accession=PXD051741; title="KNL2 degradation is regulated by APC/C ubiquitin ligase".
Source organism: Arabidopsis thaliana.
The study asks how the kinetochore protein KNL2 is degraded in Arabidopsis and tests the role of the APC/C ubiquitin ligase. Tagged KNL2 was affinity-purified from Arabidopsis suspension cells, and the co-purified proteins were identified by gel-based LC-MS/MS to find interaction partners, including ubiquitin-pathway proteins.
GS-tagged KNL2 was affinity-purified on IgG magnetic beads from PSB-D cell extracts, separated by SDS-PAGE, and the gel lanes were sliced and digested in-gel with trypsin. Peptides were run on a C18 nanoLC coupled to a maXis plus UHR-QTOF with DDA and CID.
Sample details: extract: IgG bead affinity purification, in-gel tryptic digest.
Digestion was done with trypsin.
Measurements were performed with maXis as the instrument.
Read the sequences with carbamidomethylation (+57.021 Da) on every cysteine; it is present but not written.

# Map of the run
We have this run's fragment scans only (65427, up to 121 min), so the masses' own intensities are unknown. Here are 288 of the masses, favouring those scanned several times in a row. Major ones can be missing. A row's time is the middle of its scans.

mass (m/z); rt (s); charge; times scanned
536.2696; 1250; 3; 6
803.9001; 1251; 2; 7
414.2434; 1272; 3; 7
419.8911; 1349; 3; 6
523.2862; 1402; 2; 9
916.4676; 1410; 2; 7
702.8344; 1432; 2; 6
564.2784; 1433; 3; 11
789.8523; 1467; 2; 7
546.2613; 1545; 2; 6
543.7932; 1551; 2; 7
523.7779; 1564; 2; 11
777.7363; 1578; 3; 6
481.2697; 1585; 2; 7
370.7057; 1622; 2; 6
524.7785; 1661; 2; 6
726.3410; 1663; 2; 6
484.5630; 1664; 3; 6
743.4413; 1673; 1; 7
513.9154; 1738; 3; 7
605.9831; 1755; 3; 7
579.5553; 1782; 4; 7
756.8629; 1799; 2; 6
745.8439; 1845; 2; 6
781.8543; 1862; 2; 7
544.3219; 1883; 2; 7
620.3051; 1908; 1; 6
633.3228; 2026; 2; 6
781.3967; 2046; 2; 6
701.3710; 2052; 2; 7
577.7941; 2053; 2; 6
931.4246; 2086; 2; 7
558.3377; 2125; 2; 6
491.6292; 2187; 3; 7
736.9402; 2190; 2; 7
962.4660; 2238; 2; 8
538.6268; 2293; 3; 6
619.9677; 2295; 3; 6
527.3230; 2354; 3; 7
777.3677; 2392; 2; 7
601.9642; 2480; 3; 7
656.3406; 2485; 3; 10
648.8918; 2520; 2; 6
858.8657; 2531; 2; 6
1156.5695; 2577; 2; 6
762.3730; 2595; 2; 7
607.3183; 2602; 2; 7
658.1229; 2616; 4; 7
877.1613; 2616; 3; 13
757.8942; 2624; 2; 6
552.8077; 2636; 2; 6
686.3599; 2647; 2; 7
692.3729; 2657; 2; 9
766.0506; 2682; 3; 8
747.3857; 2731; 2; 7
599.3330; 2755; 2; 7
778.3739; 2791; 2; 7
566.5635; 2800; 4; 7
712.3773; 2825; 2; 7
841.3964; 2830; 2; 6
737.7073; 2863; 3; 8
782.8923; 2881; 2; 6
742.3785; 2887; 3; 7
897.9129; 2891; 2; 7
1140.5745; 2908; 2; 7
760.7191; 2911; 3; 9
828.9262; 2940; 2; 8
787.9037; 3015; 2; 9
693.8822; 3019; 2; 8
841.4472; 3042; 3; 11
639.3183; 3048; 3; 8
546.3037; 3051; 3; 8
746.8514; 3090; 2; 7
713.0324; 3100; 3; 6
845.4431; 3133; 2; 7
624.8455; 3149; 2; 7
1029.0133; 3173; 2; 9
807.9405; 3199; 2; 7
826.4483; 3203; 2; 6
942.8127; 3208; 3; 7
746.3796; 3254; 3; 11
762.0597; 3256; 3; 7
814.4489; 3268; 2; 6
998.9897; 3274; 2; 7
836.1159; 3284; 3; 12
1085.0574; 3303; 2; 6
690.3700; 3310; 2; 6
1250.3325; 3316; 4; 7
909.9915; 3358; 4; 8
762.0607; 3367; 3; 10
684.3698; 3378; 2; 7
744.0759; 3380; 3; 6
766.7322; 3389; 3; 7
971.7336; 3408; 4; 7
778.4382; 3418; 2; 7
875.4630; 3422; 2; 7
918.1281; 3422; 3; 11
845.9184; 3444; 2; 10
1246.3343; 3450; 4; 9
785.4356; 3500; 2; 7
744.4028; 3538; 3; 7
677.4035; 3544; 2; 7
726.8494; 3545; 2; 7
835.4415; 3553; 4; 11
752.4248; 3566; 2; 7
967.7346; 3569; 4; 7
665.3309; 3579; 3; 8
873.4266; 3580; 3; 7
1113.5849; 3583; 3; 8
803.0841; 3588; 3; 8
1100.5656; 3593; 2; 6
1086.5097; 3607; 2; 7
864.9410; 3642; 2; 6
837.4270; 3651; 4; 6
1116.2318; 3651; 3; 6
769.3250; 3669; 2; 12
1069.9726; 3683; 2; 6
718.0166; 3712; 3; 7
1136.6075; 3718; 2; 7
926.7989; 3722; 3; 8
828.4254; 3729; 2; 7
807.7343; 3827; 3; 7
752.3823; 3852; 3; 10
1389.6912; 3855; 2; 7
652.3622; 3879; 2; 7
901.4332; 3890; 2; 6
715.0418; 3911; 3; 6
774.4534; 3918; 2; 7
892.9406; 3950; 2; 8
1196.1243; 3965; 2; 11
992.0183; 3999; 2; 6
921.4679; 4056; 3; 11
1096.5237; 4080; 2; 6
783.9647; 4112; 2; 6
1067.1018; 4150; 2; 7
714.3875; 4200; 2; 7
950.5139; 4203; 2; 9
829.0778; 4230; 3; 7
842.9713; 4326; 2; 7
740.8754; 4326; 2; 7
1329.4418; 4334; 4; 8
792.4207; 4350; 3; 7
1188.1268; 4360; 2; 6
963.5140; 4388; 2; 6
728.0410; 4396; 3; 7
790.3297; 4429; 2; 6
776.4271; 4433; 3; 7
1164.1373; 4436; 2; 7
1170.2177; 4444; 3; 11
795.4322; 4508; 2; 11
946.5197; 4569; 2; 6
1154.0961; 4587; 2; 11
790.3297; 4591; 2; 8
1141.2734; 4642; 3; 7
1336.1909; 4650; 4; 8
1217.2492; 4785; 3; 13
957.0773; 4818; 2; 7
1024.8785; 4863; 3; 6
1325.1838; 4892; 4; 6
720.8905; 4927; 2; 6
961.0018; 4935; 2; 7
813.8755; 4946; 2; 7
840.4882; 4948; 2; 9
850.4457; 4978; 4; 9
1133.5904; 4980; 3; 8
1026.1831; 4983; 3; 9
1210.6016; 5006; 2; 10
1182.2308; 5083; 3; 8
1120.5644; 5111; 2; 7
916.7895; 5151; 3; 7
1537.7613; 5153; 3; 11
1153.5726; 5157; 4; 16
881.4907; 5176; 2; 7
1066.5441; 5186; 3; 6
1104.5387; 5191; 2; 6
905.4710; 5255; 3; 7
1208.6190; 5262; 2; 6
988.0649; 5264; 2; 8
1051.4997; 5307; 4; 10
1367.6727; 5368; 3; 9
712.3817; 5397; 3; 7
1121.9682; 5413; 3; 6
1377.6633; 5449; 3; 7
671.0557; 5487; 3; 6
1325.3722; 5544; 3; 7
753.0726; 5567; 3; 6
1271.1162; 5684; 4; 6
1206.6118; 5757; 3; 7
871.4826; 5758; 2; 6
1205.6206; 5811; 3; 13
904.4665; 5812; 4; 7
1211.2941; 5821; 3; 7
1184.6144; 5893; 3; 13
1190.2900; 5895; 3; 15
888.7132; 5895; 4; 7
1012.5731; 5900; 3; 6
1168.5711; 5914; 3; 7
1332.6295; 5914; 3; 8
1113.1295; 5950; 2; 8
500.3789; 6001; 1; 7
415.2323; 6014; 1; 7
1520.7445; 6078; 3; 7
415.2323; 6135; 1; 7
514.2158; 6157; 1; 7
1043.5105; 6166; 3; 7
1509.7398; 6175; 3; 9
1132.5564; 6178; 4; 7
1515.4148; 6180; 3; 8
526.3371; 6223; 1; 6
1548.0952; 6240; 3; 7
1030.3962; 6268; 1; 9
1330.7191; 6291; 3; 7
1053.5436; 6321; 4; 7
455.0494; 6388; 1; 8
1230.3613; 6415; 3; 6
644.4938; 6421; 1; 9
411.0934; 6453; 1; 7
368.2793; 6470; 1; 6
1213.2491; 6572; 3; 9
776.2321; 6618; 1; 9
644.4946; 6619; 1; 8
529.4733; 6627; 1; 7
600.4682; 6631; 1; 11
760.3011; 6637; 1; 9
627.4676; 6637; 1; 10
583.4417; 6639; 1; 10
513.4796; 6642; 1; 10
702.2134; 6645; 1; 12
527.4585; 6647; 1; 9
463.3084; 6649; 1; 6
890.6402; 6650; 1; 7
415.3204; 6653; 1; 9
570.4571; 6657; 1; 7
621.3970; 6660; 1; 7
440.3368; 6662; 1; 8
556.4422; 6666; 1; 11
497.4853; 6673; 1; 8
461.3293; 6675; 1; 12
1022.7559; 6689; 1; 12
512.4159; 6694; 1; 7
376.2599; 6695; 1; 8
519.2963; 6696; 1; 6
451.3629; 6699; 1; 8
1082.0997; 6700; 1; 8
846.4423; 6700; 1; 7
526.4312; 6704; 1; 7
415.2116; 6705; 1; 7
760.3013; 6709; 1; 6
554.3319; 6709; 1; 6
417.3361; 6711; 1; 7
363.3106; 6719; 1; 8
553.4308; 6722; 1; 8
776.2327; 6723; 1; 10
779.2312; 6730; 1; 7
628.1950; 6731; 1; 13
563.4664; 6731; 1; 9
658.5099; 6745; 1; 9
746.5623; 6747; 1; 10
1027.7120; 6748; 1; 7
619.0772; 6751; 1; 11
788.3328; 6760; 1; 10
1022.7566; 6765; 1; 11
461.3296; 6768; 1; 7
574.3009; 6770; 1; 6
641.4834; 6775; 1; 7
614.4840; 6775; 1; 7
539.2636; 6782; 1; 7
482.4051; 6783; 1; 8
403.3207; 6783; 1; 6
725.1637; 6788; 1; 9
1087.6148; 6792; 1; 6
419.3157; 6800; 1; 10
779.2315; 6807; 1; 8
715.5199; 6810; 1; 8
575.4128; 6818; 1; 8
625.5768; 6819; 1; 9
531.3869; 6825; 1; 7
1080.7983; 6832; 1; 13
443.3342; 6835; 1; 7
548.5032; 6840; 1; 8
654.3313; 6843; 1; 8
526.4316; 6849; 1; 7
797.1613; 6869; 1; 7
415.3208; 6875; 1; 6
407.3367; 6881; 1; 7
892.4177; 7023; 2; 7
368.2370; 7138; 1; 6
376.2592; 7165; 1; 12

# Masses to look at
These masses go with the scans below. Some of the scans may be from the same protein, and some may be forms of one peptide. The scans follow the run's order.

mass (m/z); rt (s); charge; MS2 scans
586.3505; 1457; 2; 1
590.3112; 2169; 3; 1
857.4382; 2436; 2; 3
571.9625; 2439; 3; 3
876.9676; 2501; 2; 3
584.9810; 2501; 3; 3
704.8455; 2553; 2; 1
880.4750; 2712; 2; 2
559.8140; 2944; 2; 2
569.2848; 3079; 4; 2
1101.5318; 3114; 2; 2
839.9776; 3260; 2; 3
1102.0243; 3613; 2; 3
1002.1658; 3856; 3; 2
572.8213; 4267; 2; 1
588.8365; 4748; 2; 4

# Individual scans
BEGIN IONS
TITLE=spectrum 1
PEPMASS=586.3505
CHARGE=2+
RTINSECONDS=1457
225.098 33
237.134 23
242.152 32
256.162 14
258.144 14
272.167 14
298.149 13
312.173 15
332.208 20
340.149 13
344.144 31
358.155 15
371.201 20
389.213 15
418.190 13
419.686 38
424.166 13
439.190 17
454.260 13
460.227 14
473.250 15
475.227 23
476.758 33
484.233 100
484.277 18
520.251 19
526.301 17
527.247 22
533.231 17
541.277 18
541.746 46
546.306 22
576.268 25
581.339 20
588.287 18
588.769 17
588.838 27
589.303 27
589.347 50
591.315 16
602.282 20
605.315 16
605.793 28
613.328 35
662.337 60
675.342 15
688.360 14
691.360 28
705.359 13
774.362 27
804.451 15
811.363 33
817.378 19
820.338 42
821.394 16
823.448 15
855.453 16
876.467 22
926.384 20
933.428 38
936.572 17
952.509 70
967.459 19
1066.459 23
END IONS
Fragment matches: b2 at 237.13, b3-H2O at 332.21, y3 at 371.20, y5 at 581.34
Best match: HVLQLPLSHK 0.90
Protein: Elongator complex protein 2 (ELP2, F4I1S7)

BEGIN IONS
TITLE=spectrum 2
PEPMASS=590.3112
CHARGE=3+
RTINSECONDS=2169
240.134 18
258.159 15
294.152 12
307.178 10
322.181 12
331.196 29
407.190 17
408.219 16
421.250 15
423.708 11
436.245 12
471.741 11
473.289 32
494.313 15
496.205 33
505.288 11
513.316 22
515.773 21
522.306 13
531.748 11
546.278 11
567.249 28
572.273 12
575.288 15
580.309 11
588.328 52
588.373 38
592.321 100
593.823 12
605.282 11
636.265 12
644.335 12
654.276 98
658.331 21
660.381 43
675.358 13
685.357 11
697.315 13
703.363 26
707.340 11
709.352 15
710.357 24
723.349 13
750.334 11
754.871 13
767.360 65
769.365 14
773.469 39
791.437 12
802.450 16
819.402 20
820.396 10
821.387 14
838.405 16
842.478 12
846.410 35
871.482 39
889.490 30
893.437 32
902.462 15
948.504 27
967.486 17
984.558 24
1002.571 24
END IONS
Fragment matches: b8-H2O²⁺ at 436.25, y4 at 496.21, y5 at 567.25, b5-NH3 at 575.29, y11-H2O²⁺ at 580.31, b5 at 592.32, y6-H2O at 636.27, y12-H2O²⁺ at 644.34, y6 at 654.28, y7-CH4SO at 703.36, y7-NH3 at 750.33, y7 at 767.36, b7 at 802.45, b8-H2O at 871.48, b8 at 889.49, y9 at 967.49, b9-H2O at 984.56, b9 at 1002.57
Best match: LVNHQPLSILSASM(ox)DK 0.90
Protein: Elongator complex protein 2 (ELP2, F4I1S7)

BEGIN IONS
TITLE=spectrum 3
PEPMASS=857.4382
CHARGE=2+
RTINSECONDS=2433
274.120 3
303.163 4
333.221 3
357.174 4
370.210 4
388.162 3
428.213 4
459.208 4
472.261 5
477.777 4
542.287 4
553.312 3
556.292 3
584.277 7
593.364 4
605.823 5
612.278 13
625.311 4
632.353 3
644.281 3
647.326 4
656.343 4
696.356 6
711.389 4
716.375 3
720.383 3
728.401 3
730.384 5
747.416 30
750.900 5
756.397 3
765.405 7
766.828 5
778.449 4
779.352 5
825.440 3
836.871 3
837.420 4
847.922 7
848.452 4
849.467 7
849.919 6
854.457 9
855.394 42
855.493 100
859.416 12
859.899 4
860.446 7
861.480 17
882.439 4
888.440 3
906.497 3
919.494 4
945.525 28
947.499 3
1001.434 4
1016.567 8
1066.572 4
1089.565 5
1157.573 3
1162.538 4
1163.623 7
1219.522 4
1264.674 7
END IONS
Fragment matches: b6 at 625.31, y5 at 632.35, b7 at 696.36, b9-H2O at 848.45, y8 at 947.50, y10 at 1089.57
Best match: VPSGHFAAVTDVTWAR 0.90
Protein: Elongator complex protein 2 (ELP2, F4I1S7)

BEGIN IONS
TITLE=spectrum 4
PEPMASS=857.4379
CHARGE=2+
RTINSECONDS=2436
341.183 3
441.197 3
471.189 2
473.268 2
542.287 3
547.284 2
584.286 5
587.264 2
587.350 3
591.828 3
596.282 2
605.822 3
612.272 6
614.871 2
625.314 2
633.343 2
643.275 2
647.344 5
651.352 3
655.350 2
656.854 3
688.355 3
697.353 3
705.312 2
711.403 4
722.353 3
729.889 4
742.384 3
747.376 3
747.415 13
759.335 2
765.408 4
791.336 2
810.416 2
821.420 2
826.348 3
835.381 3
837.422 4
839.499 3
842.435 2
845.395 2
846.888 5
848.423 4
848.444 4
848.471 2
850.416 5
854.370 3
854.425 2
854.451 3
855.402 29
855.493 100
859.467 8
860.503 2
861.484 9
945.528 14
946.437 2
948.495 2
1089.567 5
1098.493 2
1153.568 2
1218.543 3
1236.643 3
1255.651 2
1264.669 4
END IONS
Fragment matches: b4 at 341.18, b6 at 625.31, y6 at 747.38, y7 at 848.42, parent-H2O²⁺ at 848.44, y10 at 1089.57, y11 at 1236.64
Best match: VPSGHFAAVTDVTWAR 0.90
Protein: Elongator complex protein 2 (ELP2, F4I1S7)

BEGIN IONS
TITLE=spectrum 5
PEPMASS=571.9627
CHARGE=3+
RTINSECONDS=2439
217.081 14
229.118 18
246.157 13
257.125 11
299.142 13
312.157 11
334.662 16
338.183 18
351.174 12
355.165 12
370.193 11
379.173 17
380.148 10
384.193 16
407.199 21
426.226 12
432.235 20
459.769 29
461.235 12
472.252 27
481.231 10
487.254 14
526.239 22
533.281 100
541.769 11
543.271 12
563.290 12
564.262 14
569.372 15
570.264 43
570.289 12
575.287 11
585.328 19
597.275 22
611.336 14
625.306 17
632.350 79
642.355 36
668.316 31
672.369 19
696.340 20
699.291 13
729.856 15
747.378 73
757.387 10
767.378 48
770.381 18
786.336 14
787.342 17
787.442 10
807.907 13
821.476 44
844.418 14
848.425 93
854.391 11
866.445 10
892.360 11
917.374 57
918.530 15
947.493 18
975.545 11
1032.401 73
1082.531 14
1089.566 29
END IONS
Same neutral mass as scan 3, in a different charge state and at about the same time. Recurring here: that scan's b6, b7, y5, y8 and y10.
Fragment matches: internal TD at 217.08, y2 at 246.16, internal PSGH at 379.17, b8²⁺ at 384.19, y3 at 432.24, internal PSGHF at 526.24, y4 at 533.28, b11²⁺ at 541.77, internal PSGHFA at 597.28, b6 at 625.31, y5 at 632.35, b7 at 696.34, y6 at 747.38, b8 at 767.38, b15²⁺ at 770.38, y15²⁺ at 807.91, y7 at 848.43, b9 at 866.45, y8 at 947.49, b11 at 1082.53, y10 at 1089.57
Best match: VPSGHFAAVTDVTWAR 0.99
Protein: Elongator complex protein 2 (ELP2, F4I1S7)

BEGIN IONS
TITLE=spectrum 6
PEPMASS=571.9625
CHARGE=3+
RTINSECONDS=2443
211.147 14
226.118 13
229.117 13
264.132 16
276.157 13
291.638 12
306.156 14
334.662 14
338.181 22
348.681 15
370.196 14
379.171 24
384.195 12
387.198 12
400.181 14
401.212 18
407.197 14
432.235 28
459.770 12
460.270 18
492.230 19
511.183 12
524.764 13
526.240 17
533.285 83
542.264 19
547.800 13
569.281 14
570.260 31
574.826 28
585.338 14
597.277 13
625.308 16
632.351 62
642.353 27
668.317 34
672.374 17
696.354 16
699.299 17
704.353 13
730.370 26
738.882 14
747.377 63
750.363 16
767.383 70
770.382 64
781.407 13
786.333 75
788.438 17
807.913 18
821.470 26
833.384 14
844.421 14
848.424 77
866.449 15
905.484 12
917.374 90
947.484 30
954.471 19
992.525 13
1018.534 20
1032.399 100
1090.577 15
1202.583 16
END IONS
Same precursor as scan 5 and at about the same time. The peaks in common include that scan's b15²⁺, y3, y4, y5, y6, y7, y8 and y15²⁺.
Fragment matches: b7²⁺ at 348.68, internal PSGH at 379.17, b8²⁺ at 384.20, y3 at 432.24, internal PSGHF at 526.24, y4 at 533.29, internal PSGHFA at 597.28, b6 at 625.31, y5 at 632.35, y6 at 747.38, b8 at 767.38, b15²⁺ at 770.38, y15²⁺ at 807.91, y7 at 848.42, b9 at 866.45, y8 at 947.48, y9 at 1018.53
Best match: VPSGHFAAVTDVTWAR 0.99
Protein: Elongator complex protein 2 (ELP2, F4I1S7)

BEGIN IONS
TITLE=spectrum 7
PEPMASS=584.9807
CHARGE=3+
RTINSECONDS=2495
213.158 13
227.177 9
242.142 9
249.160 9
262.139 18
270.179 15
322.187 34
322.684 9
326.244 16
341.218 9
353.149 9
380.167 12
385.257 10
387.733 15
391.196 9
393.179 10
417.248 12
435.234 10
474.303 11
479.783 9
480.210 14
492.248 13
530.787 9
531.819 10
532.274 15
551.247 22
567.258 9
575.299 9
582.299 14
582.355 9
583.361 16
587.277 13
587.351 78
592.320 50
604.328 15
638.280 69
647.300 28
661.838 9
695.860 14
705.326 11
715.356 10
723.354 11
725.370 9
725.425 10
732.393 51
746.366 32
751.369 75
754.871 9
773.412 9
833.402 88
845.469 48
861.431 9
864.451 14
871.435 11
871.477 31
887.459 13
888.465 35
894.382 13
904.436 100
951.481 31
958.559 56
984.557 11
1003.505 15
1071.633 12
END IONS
Against scan 2, this peptide measures about 15.99 Da lighter. Shared peaks include scan 2's b5. Moved by the same mass: scan 2's y4 to 480.21, y5 to 551.25, y6 to 638.28, y7 to 751.37, y9 to 951.48.
Fragment matches: b2 at 213.16, y2 at 262.14, internal NHQ at 380.17, y3 at 393.18, y4 at 480.21, y5 at 551.25, b5-NH3 at 575.30, b5 at 592.32, y6 at 638.28, y7 at 751.37, y8 at 864.45, b8-H2O at 871.48, y9 at 951.48, b9-H2O at 984.56
Best match: LVNHQPLSILSASMDK 0.99
Protein: Elongator complex protein 2 (ELP2, F4I1S7)

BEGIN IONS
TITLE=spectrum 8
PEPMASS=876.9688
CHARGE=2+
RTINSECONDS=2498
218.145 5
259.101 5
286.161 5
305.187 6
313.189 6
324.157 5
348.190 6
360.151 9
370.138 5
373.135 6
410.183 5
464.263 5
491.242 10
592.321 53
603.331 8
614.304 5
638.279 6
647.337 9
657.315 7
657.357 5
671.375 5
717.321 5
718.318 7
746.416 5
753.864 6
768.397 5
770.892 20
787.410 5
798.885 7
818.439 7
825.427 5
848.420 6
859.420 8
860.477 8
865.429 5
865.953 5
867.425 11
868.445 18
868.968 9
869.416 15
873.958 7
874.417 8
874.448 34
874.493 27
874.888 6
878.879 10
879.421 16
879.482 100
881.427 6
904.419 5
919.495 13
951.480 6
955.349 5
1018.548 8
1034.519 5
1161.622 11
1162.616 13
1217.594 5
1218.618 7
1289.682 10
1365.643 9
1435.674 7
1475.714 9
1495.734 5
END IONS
The same neutral mass as scan 7, at another charge and at about the same time. Shared peaks include that scan's b5, y6 and y9.
Fragment matches: b4 at 464.26, b5 at 592.32, y6 at 638.28, b6-H2O at 671.38, b14²⁺ at 746.42, y14²⁺ at 770.89, parent-NH3²⁺ at 868.45, y9 at 951.48, y11 at 1161.62, y11 13C at 1162.62, y12 at 1289.68
Best match: LVNHQPLSILSASMDK 0.90
Protein: Elongator complex protein 2 (ELP2, F4I1S7)

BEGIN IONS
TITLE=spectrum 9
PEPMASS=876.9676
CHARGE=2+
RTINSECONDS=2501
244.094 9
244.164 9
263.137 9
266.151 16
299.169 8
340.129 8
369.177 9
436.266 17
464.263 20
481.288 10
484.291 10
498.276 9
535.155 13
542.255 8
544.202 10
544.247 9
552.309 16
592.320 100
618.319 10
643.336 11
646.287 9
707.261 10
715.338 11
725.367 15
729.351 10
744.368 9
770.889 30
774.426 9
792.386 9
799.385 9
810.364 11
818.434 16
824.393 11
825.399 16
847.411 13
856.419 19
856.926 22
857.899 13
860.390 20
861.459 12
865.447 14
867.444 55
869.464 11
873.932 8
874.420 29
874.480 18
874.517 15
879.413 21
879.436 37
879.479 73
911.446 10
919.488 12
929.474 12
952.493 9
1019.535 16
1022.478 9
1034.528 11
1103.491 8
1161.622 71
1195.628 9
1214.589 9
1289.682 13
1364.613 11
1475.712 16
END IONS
Same precursor as scan 8 and at about the same time. Shared peaks include that scan's b4, b5, y11, y12 and y14²⁺.
Fragment matches: a4 at 436.27, b4 at 464.26, b5 at 592.32, y14²⁺ at 770.89, y11 at 1161.62, y12 at 1289.68
Best match: LVNHQPLSILSASMDK 0.60; none of these 0.40
Protein: Elongator complex protein 2 (ELP2, F4I1S7), if the peptide is right

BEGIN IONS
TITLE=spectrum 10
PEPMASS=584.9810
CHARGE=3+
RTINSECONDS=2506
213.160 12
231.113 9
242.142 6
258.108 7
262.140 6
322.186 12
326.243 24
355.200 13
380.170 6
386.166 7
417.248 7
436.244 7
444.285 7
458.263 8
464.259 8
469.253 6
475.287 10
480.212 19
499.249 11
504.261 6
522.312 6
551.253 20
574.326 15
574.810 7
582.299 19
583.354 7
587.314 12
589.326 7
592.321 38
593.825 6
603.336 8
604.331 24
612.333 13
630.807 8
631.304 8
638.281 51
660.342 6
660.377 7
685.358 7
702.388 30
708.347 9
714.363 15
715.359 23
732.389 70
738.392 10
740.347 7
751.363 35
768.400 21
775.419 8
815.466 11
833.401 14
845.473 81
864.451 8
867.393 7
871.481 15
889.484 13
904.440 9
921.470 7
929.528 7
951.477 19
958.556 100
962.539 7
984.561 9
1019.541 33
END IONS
Same precursor as scan 7 and at about the same time. Shared peaks include scan 7's b5, y2, y4, y5, y6, y7, y8 and y9.
Fragment matches: b2 at 213.16, y2 at 262.14, internal NHQ at 380.17, b8-H2O²⁺ at 436.24, b4 at 464.26, y4 at 480.21, y5 at 551.25, b5 at 592.32, y6 at 638.28, y7 at 751.36, y8 at 864.45, b8-H2O at 871.48, b8 at 889.48, y9 at 951.48, b9-H2O at 984.56
Best match: LVNHQPLSILSASMDK 0.99
Protein: Elongator complex protein 2 (ELP2, F4I1S7)

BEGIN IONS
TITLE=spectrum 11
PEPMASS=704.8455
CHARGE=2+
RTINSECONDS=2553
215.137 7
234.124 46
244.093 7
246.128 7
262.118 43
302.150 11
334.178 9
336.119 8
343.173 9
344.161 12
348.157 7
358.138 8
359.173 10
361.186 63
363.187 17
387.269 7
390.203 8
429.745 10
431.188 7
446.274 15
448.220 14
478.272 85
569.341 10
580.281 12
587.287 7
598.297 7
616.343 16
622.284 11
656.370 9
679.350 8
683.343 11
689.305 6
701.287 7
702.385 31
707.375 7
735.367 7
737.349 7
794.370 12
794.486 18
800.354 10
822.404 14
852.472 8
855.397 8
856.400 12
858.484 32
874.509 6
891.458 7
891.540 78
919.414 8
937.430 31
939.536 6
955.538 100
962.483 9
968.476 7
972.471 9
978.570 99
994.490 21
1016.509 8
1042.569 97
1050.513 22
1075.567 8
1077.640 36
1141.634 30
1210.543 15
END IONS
Fragment matches: b3 at 359.17, y3 at 363.19, b5 at 587.29, y5 at 622.28, y6 at 735.37, y7 at 822.40, y8-H2O at 919.41, y8 at 937.43, y9 at 1050.51, y10 at 1210.54
Best match: VVCLDSICVDTK 0.90
Protein: Elongator complex protein 2 (ELP2, F4I1S7)

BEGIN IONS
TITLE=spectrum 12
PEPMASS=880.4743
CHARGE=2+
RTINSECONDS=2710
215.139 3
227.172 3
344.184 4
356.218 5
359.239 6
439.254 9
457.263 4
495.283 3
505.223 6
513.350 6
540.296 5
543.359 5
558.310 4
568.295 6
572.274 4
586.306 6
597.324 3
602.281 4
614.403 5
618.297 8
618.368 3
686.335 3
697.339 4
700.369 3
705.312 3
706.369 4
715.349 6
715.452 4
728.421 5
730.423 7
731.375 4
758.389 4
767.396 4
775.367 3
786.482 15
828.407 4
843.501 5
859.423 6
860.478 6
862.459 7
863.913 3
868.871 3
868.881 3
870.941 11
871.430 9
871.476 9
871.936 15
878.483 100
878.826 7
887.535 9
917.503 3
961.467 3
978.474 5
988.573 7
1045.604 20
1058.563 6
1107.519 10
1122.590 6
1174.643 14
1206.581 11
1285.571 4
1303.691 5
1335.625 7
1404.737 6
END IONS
Fragment matches: b2 at 227.17, internal IET at 344.18, b3 at 356.22, y3 at 359.24, b4-H2O at 439.25, b4 at 457.26, y5 at 543.36, a5 at 558.31, b5-H2O at 568.30, b5 at 586.31, y6 at 614.40, b6-H2O at 697.34, b6 at 715.35, y7 at 715.45, y15-H2O²⁺ at 758.39, y15²⁺ at 767.40, y8 at 786.48, parent-H2O²⁺ at 871.48, y9 at 887.54, y10 at 988.57, y11 at 1045.60, y12 at 1174.64, y13 at 1303.69, y14 at 1404.74
Best match: IIETEEGTTATAALALR 0.99
Protein: Elongator complex protein 2 (ELP2, F4I1S7)

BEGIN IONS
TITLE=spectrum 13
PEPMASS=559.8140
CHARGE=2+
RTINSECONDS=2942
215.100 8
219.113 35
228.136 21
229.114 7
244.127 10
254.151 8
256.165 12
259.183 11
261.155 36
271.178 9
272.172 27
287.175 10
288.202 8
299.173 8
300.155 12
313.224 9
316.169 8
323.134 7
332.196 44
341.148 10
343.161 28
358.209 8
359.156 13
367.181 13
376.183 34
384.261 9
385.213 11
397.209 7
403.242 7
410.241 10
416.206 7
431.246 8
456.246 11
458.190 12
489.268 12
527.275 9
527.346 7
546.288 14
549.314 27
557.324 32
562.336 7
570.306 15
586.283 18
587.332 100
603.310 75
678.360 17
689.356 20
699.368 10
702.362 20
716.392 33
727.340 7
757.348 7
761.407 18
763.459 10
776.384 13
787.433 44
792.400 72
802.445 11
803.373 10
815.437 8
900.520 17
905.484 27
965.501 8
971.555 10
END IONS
Fragment matches: b2 at 219.11, internal LGG at 228.14, y2-NH3 at 244.13, internal ALA at 256.17, y2 at 261.16, internal ALGG at 299.17, b3 at 332.20, internal LDN at 343.16, y3-NH3 at 359.16, y3 at 376.18, y8-H2O²⁺ at 385.21, y4 at 489.27, y5 at 546.29, y6-NH3 at 586.28, y6 at 603.31, y7-NH3 at 699.37, y7 at 716.39, y8 at 787.43, y9 at 900.52, y10 at 971.56
Best match: FALALGGLDNK 0.99
Protein: Elongator complex protein 2 (ELP2, F4I1S7)

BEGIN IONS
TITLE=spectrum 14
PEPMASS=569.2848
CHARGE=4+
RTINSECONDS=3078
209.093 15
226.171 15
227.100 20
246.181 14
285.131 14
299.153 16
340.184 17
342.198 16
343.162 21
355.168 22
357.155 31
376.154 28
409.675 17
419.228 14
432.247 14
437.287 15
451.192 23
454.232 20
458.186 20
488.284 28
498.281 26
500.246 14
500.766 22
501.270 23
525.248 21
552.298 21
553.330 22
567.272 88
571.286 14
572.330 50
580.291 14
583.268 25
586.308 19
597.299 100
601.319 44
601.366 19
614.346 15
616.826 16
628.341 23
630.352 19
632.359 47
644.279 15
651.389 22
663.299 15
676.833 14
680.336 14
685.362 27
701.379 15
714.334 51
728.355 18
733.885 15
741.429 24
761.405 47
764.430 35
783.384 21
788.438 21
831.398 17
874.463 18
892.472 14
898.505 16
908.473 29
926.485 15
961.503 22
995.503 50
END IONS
Fragment matches: b2-H2O at 209.09, b2 at 227.10, y5²⁺ at 299.15, b4-H2O at 419.23, y4 at 500.25, y5 at 597.30, b6-H2O at 663.30, y11²⁺ at 676.83, y6 at 783.38
Best match: EPPIEDQLAFHTLWPESHK 0.90
Protein: Elongator complex protein 2 (ELP2, F4I1S7)

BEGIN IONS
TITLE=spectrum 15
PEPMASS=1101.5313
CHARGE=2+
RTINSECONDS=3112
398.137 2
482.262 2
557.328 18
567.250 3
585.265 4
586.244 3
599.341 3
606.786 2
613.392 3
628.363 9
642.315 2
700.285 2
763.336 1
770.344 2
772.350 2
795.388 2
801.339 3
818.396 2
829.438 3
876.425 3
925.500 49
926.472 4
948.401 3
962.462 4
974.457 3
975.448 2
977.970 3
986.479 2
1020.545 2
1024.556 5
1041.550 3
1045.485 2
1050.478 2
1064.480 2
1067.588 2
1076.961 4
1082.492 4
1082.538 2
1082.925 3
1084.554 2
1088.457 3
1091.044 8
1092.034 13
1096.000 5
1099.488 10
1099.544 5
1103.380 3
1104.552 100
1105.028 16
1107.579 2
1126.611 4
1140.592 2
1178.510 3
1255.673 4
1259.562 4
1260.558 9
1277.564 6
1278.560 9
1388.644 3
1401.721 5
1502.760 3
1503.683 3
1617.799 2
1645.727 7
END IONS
Fragment matches: b5-NH3 at 398.14, y5 at 557.33, b7-H2O at 567.25, b7 at 585.27, y6 at 628.36, b8 at 700.29, b9 at 801.34, y9 at 925.50, b10 at 948.40, y10 at 1024.56, b12 at 1178.51, b13-H2O at 1259.56, b13-NH3 at 1260.56, b13 at 1277.56, y13 at 1401.72, y14 at 1502.76, b15 at 1503.68, y15 at 1617.80, b17 at 1645.73
Best match: NGGGEGLDTFETVPEAAPAELK 0.90
Protein: Elongator complex protein 2 (ELP2, F4I1S7)

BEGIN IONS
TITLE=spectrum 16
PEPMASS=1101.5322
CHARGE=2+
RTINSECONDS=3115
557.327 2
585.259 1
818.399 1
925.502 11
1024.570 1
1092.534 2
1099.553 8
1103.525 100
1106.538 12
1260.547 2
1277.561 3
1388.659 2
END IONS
The same precursor as scan 15 and at about the same time. Recurring here: that scan's b7, b13, y5, y9 and y10.
Fragment matches: y5 at 557.33, b7 at 585.26, y9 at 925.50, y10 at 1024.57, parent-H2O²⁺ at 1092.53, b13-NH3 at 1260.55, b13 at 1277.56
Best match: NGGGEGLDTFETVPEAAPAELK 0.60; none of these 0.40
Protein: Elongator complex protein 2 (ELP2, F4I1S7), if the peptide is right

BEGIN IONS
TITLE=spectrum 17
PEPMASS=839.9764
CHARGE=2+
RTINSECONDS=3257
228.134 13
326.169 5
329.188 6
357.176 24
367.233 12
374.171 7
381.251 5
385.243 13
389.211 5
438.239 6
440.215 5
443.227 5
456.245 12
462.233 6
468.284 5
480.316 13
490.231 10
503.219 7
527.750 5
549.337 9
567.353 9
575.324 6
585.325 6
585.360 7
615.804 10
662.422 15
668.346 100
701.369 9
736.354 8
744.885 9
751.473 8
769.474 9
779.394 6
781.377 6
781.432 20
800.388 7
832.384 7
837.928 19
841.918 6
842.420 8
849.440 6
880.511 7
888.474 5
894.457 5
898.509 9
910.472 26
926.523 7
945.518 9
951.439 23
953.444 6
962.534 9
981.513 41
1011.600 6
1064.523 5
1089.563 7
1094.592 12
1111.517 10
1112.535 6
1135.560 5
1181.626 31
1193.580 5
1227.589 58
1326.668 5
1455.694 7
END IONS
Fragment matches: y3 at 329.19, b4-H2O at 367.23, b4 at 385.24, b5-H2O at 480.32, b6-H2O at 567.35, b6 at 585.36, y6 at 668.35, b8-H2O at 751.47, b8 at 769.47, y7 at 781.43, b9-H2O at 880.51, b9 at 898.51, y8 at 910.47, y9 at 981.51, b10 at 1011.60, y10 at 1094.59, y11 at 1181.63
Best match: AIVTLSLAELPQNPGR 0.99
Protein: Elongator complex protein 2 (ELP2, F4I1S7)

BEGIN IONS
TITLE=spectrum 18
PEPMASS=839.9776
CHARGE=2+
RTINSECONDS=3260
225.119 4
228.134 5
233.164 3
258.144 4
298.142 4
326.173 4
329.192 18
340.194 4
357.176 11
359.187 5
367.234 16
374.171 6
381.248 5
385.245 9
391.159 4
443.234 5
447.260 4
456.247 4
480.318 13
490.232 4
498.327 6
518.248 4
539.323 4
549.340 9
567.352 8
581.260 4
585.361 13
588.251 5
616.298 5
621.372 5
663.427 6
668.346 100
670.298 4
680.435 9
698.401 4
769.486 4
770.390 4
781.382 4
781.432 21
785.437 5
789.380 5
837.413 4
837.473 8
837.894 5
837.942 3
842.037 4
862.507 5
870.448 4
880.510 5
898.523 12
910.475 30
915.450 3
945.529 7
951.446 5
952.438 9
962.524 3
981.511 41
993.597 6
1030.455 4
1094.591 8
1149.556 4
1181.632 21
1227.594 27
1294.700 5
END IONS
Same precursor as scan 17 and at about the same time. Recurring here: that scan's b9, y3, y6, y7, y8, y9, y10 and y11.
Fragment matches: y3 at 329.19, b4-H2O at 367.23, b4 at 385.25, y4 at 443.23, b5-H2O at 480.32, b5 at 498.33, b6-H2O at 567.35, b6 at 585.36, y6 at 668.35, b7-H2O at 680.44, b8 at 769.49, y7 at 781.43, b9-H2O at 880.51, b9 at 898.52, y8 at 910.48, y9 at 981.51, b10-H2O at 993.60, y10 at 1094.59, y11 at 1181.63, y12 at 1294.70
Best match: AIVTLSLAELPQNPGR 0.99
Protein: Elongator complex protein 2 (ELP2, F4I1S7)

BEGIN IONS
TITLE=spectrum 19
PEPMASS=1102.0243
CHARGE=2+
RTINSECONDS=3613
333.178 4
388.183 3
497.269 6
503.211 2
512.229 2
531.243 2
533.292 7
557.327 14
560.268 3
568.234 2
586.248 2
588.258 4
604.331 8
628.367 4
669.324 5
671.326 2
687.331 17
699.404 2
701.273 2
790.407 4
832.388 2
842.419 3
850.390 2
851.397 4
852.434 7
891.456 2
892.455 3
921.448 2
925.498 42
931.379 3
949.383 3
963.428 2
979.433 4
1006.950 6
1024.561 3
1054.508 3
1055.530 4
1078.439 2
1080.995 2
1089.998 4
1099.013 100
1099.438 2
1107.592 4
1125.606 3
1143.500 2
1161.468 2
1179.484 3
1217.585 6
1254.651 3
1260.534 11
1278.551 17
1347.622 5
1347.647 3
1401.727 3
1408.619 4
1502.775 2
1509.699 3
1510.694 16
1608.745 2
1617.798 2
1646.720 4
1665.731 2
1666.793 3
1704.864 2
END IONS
Relative to scan 15, the neutral mass is about 0.99 Da heavier. Shared peaks include that scan's y5, y6, y9, y10, y13, y14 and y15. Shifted by that mass: scan 15's b7 to 586.25, b8 to 701.27, b10 to 949.38, b12 to 1179.48, b13 to 1278.55.
Fragment matches: y5 at 557.33, b7-H2O at 568.23, b7 at 586.25, y6 at 628.37, y7 at 699.40, b8 at 701.27, y9 at 925.50, b10-H2O at 931.38, b10 at 949.38, y10 at 1024.56, b11 at 1078.44, y11-H2O at 1107.59, y11 at 1125.61, b12-H2O at 1161.47, b12 at 1179.48, y12 at 1254.65, b13-H2O at 1260.53, b13 at 1278.55, y13 at 1401.73, y14 at 1502.78, y15 at 1617.80, b17 at 1646.72
Best match: N(deam)GGGEGLDTFETVPEAAPAELK 0.85; none of these 0.15
Protein: Elongator complex protein 2 (ELP2, F4I1S7)

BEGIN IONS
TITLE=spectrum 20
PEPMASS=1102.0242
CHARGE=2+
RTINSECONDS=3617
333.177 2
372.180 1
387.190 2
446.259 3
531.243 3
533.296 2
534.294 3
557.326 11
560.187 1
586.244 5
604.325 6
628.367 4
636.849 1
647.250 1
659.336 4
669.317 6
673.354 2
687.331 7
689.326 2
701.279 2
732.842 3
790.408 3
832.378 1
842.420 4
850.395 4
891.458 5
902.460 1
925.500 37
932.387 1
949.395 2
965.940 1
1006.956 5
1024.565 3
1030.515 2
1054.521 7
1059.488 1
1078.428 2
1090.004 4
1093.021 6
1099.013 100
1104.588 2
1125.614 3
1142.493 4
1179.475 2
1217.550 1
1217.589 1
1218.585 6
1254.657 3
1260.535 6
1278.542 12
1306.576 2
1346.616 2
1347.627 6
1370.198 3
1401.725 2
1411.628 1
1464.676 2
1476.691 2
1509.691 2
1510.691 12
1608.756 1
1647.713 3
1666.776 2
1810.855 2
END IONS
The same precursor as scan 19 and at about the same time. Recurring here: scan 19's b13, y5, y6, y9, y10, y11, y12 and y13.
Fragment matches: internal GLDT at 387.19, y5 at 557.33, b7 at 586.24, y6 at 628.37, b8 at 701.28, y9 at 925.50, b10 at 949.40, y10 at 1024.57, b11 at 1078.43, parent-H2O²⁺ at 1093.02, y11 at 1125.61, b12 at 1179.48, y12 at 1254.66, b13-H2O at 1260.54, b13 at 1278.54, y13 at 1401.73
Best match: N(deam)GGGEGLDTFETVPEAAPAELK 0.80; none of these 0.20
Protein: Elongator complex protein 2 (ELP2, F4I1S7), if the peptide is right

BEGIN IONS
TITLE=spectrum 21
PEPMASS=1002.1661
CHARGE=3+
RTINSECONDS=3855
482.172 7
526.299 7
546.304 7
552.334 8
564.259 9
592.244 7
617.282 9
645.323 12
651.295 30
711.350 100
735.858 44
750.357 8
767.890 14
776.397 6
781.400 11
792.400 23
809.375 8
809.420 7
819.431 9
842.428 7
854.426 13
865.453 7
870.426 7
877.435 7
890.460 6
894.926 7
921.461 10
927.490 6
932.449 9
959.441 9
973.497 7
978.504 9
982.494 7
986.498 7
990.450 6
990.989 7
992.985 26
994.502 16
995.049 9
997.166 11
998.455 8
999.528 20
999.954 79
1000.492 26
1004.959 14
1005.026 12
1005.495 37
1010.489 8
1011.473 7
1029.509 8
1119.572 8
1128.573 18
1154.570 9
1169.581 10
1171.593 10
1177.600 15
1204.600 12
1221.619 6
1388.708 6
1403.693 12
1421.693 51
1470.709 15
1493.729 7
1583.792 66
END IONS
Fragment matches: y5 at 564.26, b6-H2O at 645.32, y6 at 651.30, y13²⁺ at 711.35, b13²⁺ at 735.86, y7 at 750.36, y14²⁺ at 767.89, b14²⁺ at 792.40, y9 at 1010.49, b21²⁺ at 1177.60, y13-H2O at 1403.69, y13 at 1421.69, b13 at 1470.71, b14 at 1583.79
Best match: SLDFSLPLHTTEEIPNSIM(ox)LVSSSQDK 0.90
Protein: Elongator complex protein 2 (ELP2, F4I1S7)

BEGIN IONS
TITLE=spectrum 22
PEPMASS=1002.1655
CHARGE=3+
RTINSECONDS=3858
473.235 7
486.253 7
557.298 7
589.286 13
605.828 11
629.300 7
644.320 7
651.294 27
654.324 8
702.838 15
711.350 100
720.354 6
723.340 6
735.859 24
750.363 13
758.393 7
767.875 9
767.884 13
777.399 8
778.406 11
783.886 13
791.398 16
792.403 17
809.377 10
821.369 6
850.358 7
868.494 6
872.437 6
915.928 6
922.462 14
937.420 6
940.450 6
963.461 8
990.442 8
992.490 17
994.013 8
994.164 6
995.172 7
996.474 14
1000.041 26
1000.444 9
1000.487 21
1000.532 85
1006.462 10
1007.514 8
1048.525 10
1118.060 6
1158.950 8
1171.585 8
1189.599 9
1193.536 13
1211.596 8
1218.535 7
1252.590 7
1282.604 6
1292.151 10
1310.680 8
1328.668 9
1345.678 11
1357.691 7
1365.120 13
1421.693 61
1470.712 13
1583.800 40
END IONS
The same precursor as scan 21 and at about the same time. The peaks in common include that scan's b13, b13²⁺, b14, b14²⁺, y6, y7, y13 and y13²⁺.
Fragment matches: y6 at 651.29, y13-NH3²⁺ at 702.84, y13²⁺ at 711.35, b13²⁺ at 735.86, y7 at 750.36, b14²⁺ at 792.40, y21²⁺ at 1171.59, y13-CH4SO at 1357.69, y13 at 1421.69, b13 at 1470.71, b14 at 1583.80
Best match: SLDFSLPLHTTEEIPNSIM(ox)LVSSSQDK 0.60; none of these 0.40
Protein: Elongator complex protein 2 (ELP2, F4I1S7), if the peptide is right

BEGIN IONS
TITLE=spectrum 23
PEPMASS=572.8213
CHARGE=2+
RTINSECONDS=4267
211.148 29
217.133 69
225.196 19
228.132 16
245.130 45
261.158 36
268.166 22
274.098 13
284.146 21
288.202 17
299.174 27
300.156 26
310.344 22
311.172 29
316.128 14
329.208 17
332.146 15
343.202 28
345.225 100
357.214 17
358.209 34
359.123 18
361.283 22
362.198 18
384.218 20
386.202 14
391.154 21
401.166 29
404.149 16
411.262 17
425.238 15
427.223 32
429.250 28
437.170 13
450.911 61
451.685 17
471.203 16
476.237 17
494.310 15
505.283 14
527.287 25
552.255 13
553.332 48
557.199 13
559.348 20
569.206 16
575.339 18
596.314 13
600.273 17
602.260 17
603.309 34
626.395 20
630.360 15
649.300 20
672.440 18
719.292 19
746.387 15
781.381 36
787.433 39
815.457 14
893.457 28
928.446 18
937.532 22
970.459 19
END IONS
Compared with scan 13, this peptide measures about 26.01 Da heavier. Shared peaks include scan 13's y2, y6 and y8. Shifted by that mass: scan 13's b2 to 245.13, b3 to 358.21.
Fragment matches: a2 at 217.13, b2 at 245.13, y2 at 261.16, b3 at 358.21, b4 at 429.25, y6 at 603.31, y8 at 787.43
Best match: (+26)-FALALGGLDNK 0.85; none of these 0.15
Protein: Elongator complex protein 2 (ELP2, F4I1S7)

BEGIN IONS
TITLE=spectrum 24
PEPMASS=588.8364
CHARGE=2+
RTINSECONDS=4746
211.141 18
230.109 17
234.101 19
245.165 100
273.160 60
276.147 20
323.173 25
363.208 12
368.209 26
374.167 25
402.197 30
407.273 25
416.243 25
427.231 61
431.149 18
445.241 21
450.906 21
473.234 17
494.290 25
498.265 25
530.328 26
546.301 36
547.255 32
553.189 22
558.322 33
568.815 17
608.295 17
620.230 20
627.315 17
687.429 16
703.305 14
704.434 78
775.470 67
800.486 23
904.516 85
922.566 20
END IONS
Fragment matches: a2 at 245.17, b2 at 273.16, b3 at 402.20, y3 at 407.27, a4 at 445.24, b4 at 473.23, y4 at 494.29, y6 at 704.43, y7 at 775.47, y8 at 904.52
Best match: (+26)-VFEAPLSFLK 0.80; none of these 0.20
Protein: Elongator complex protein 2 (ELP2, F4I1S7), if the peptide is right

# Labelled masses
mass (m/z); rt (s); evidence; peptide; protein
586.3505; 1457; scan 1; HVLQLPLSHK; ELP2
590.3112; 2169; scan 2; LVNHQPLSILSASM(ox)DK; ELP2
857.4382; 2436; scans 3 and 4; VPSGHFAAVTDVTWAR; ELP2
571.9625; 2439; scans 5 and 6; VPSGHFAAVTDVTWAR; ELP2
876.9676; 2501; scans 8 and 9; LVNHQPLSILSASMDK; ELP2
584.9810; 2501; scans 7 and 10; LVNHQPLSILSASMDK; ELP2
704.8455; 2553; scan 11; VVCLDSICVDTK; ELP2
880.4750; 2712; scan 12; IIETEEGTTATAALALR; ELP2
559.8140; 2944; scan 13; FALALGGLDNK; ELP2
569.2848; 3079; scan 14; EPPIEDQLAFHTLWPESHK; ELP2
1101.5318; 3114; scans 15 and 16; NGGGEGLDTFETVPEAAPAELK; ELP2
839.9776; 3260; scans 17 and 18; AIVTLSLAELPQNPGR; ELP2
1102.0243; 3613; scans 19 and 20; N(deam)GGGEGLDTFETVPEAAPAELK; ELP2
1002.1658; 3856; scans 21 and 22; SLDFSLPLHTTEEIPNSIM(ox)LVSSSQDK; ELP2
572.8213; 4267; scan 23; (+26)-FALALGGLDNK; ELP2
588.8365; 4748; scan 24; (+26)-VFEAPLSFLK (uncertain); ELP2, if the peptide is right

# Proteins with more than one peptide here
- Scans 1, 2, 3, 4, 5, 6, 7, 8, 10, 11, 12, 13, 14, 15, 17, 18, 19, 21 and 23: 10 peptides of Elongator complex protein 2 (ELP2, F4I1S7). These scans cover residues 108-117, 161-199, 226-252, 322-337, 408-423, 553-593 and 775-791 of its 838 residues. Scans 9, 16, 20, 22 and 24 may belong here too.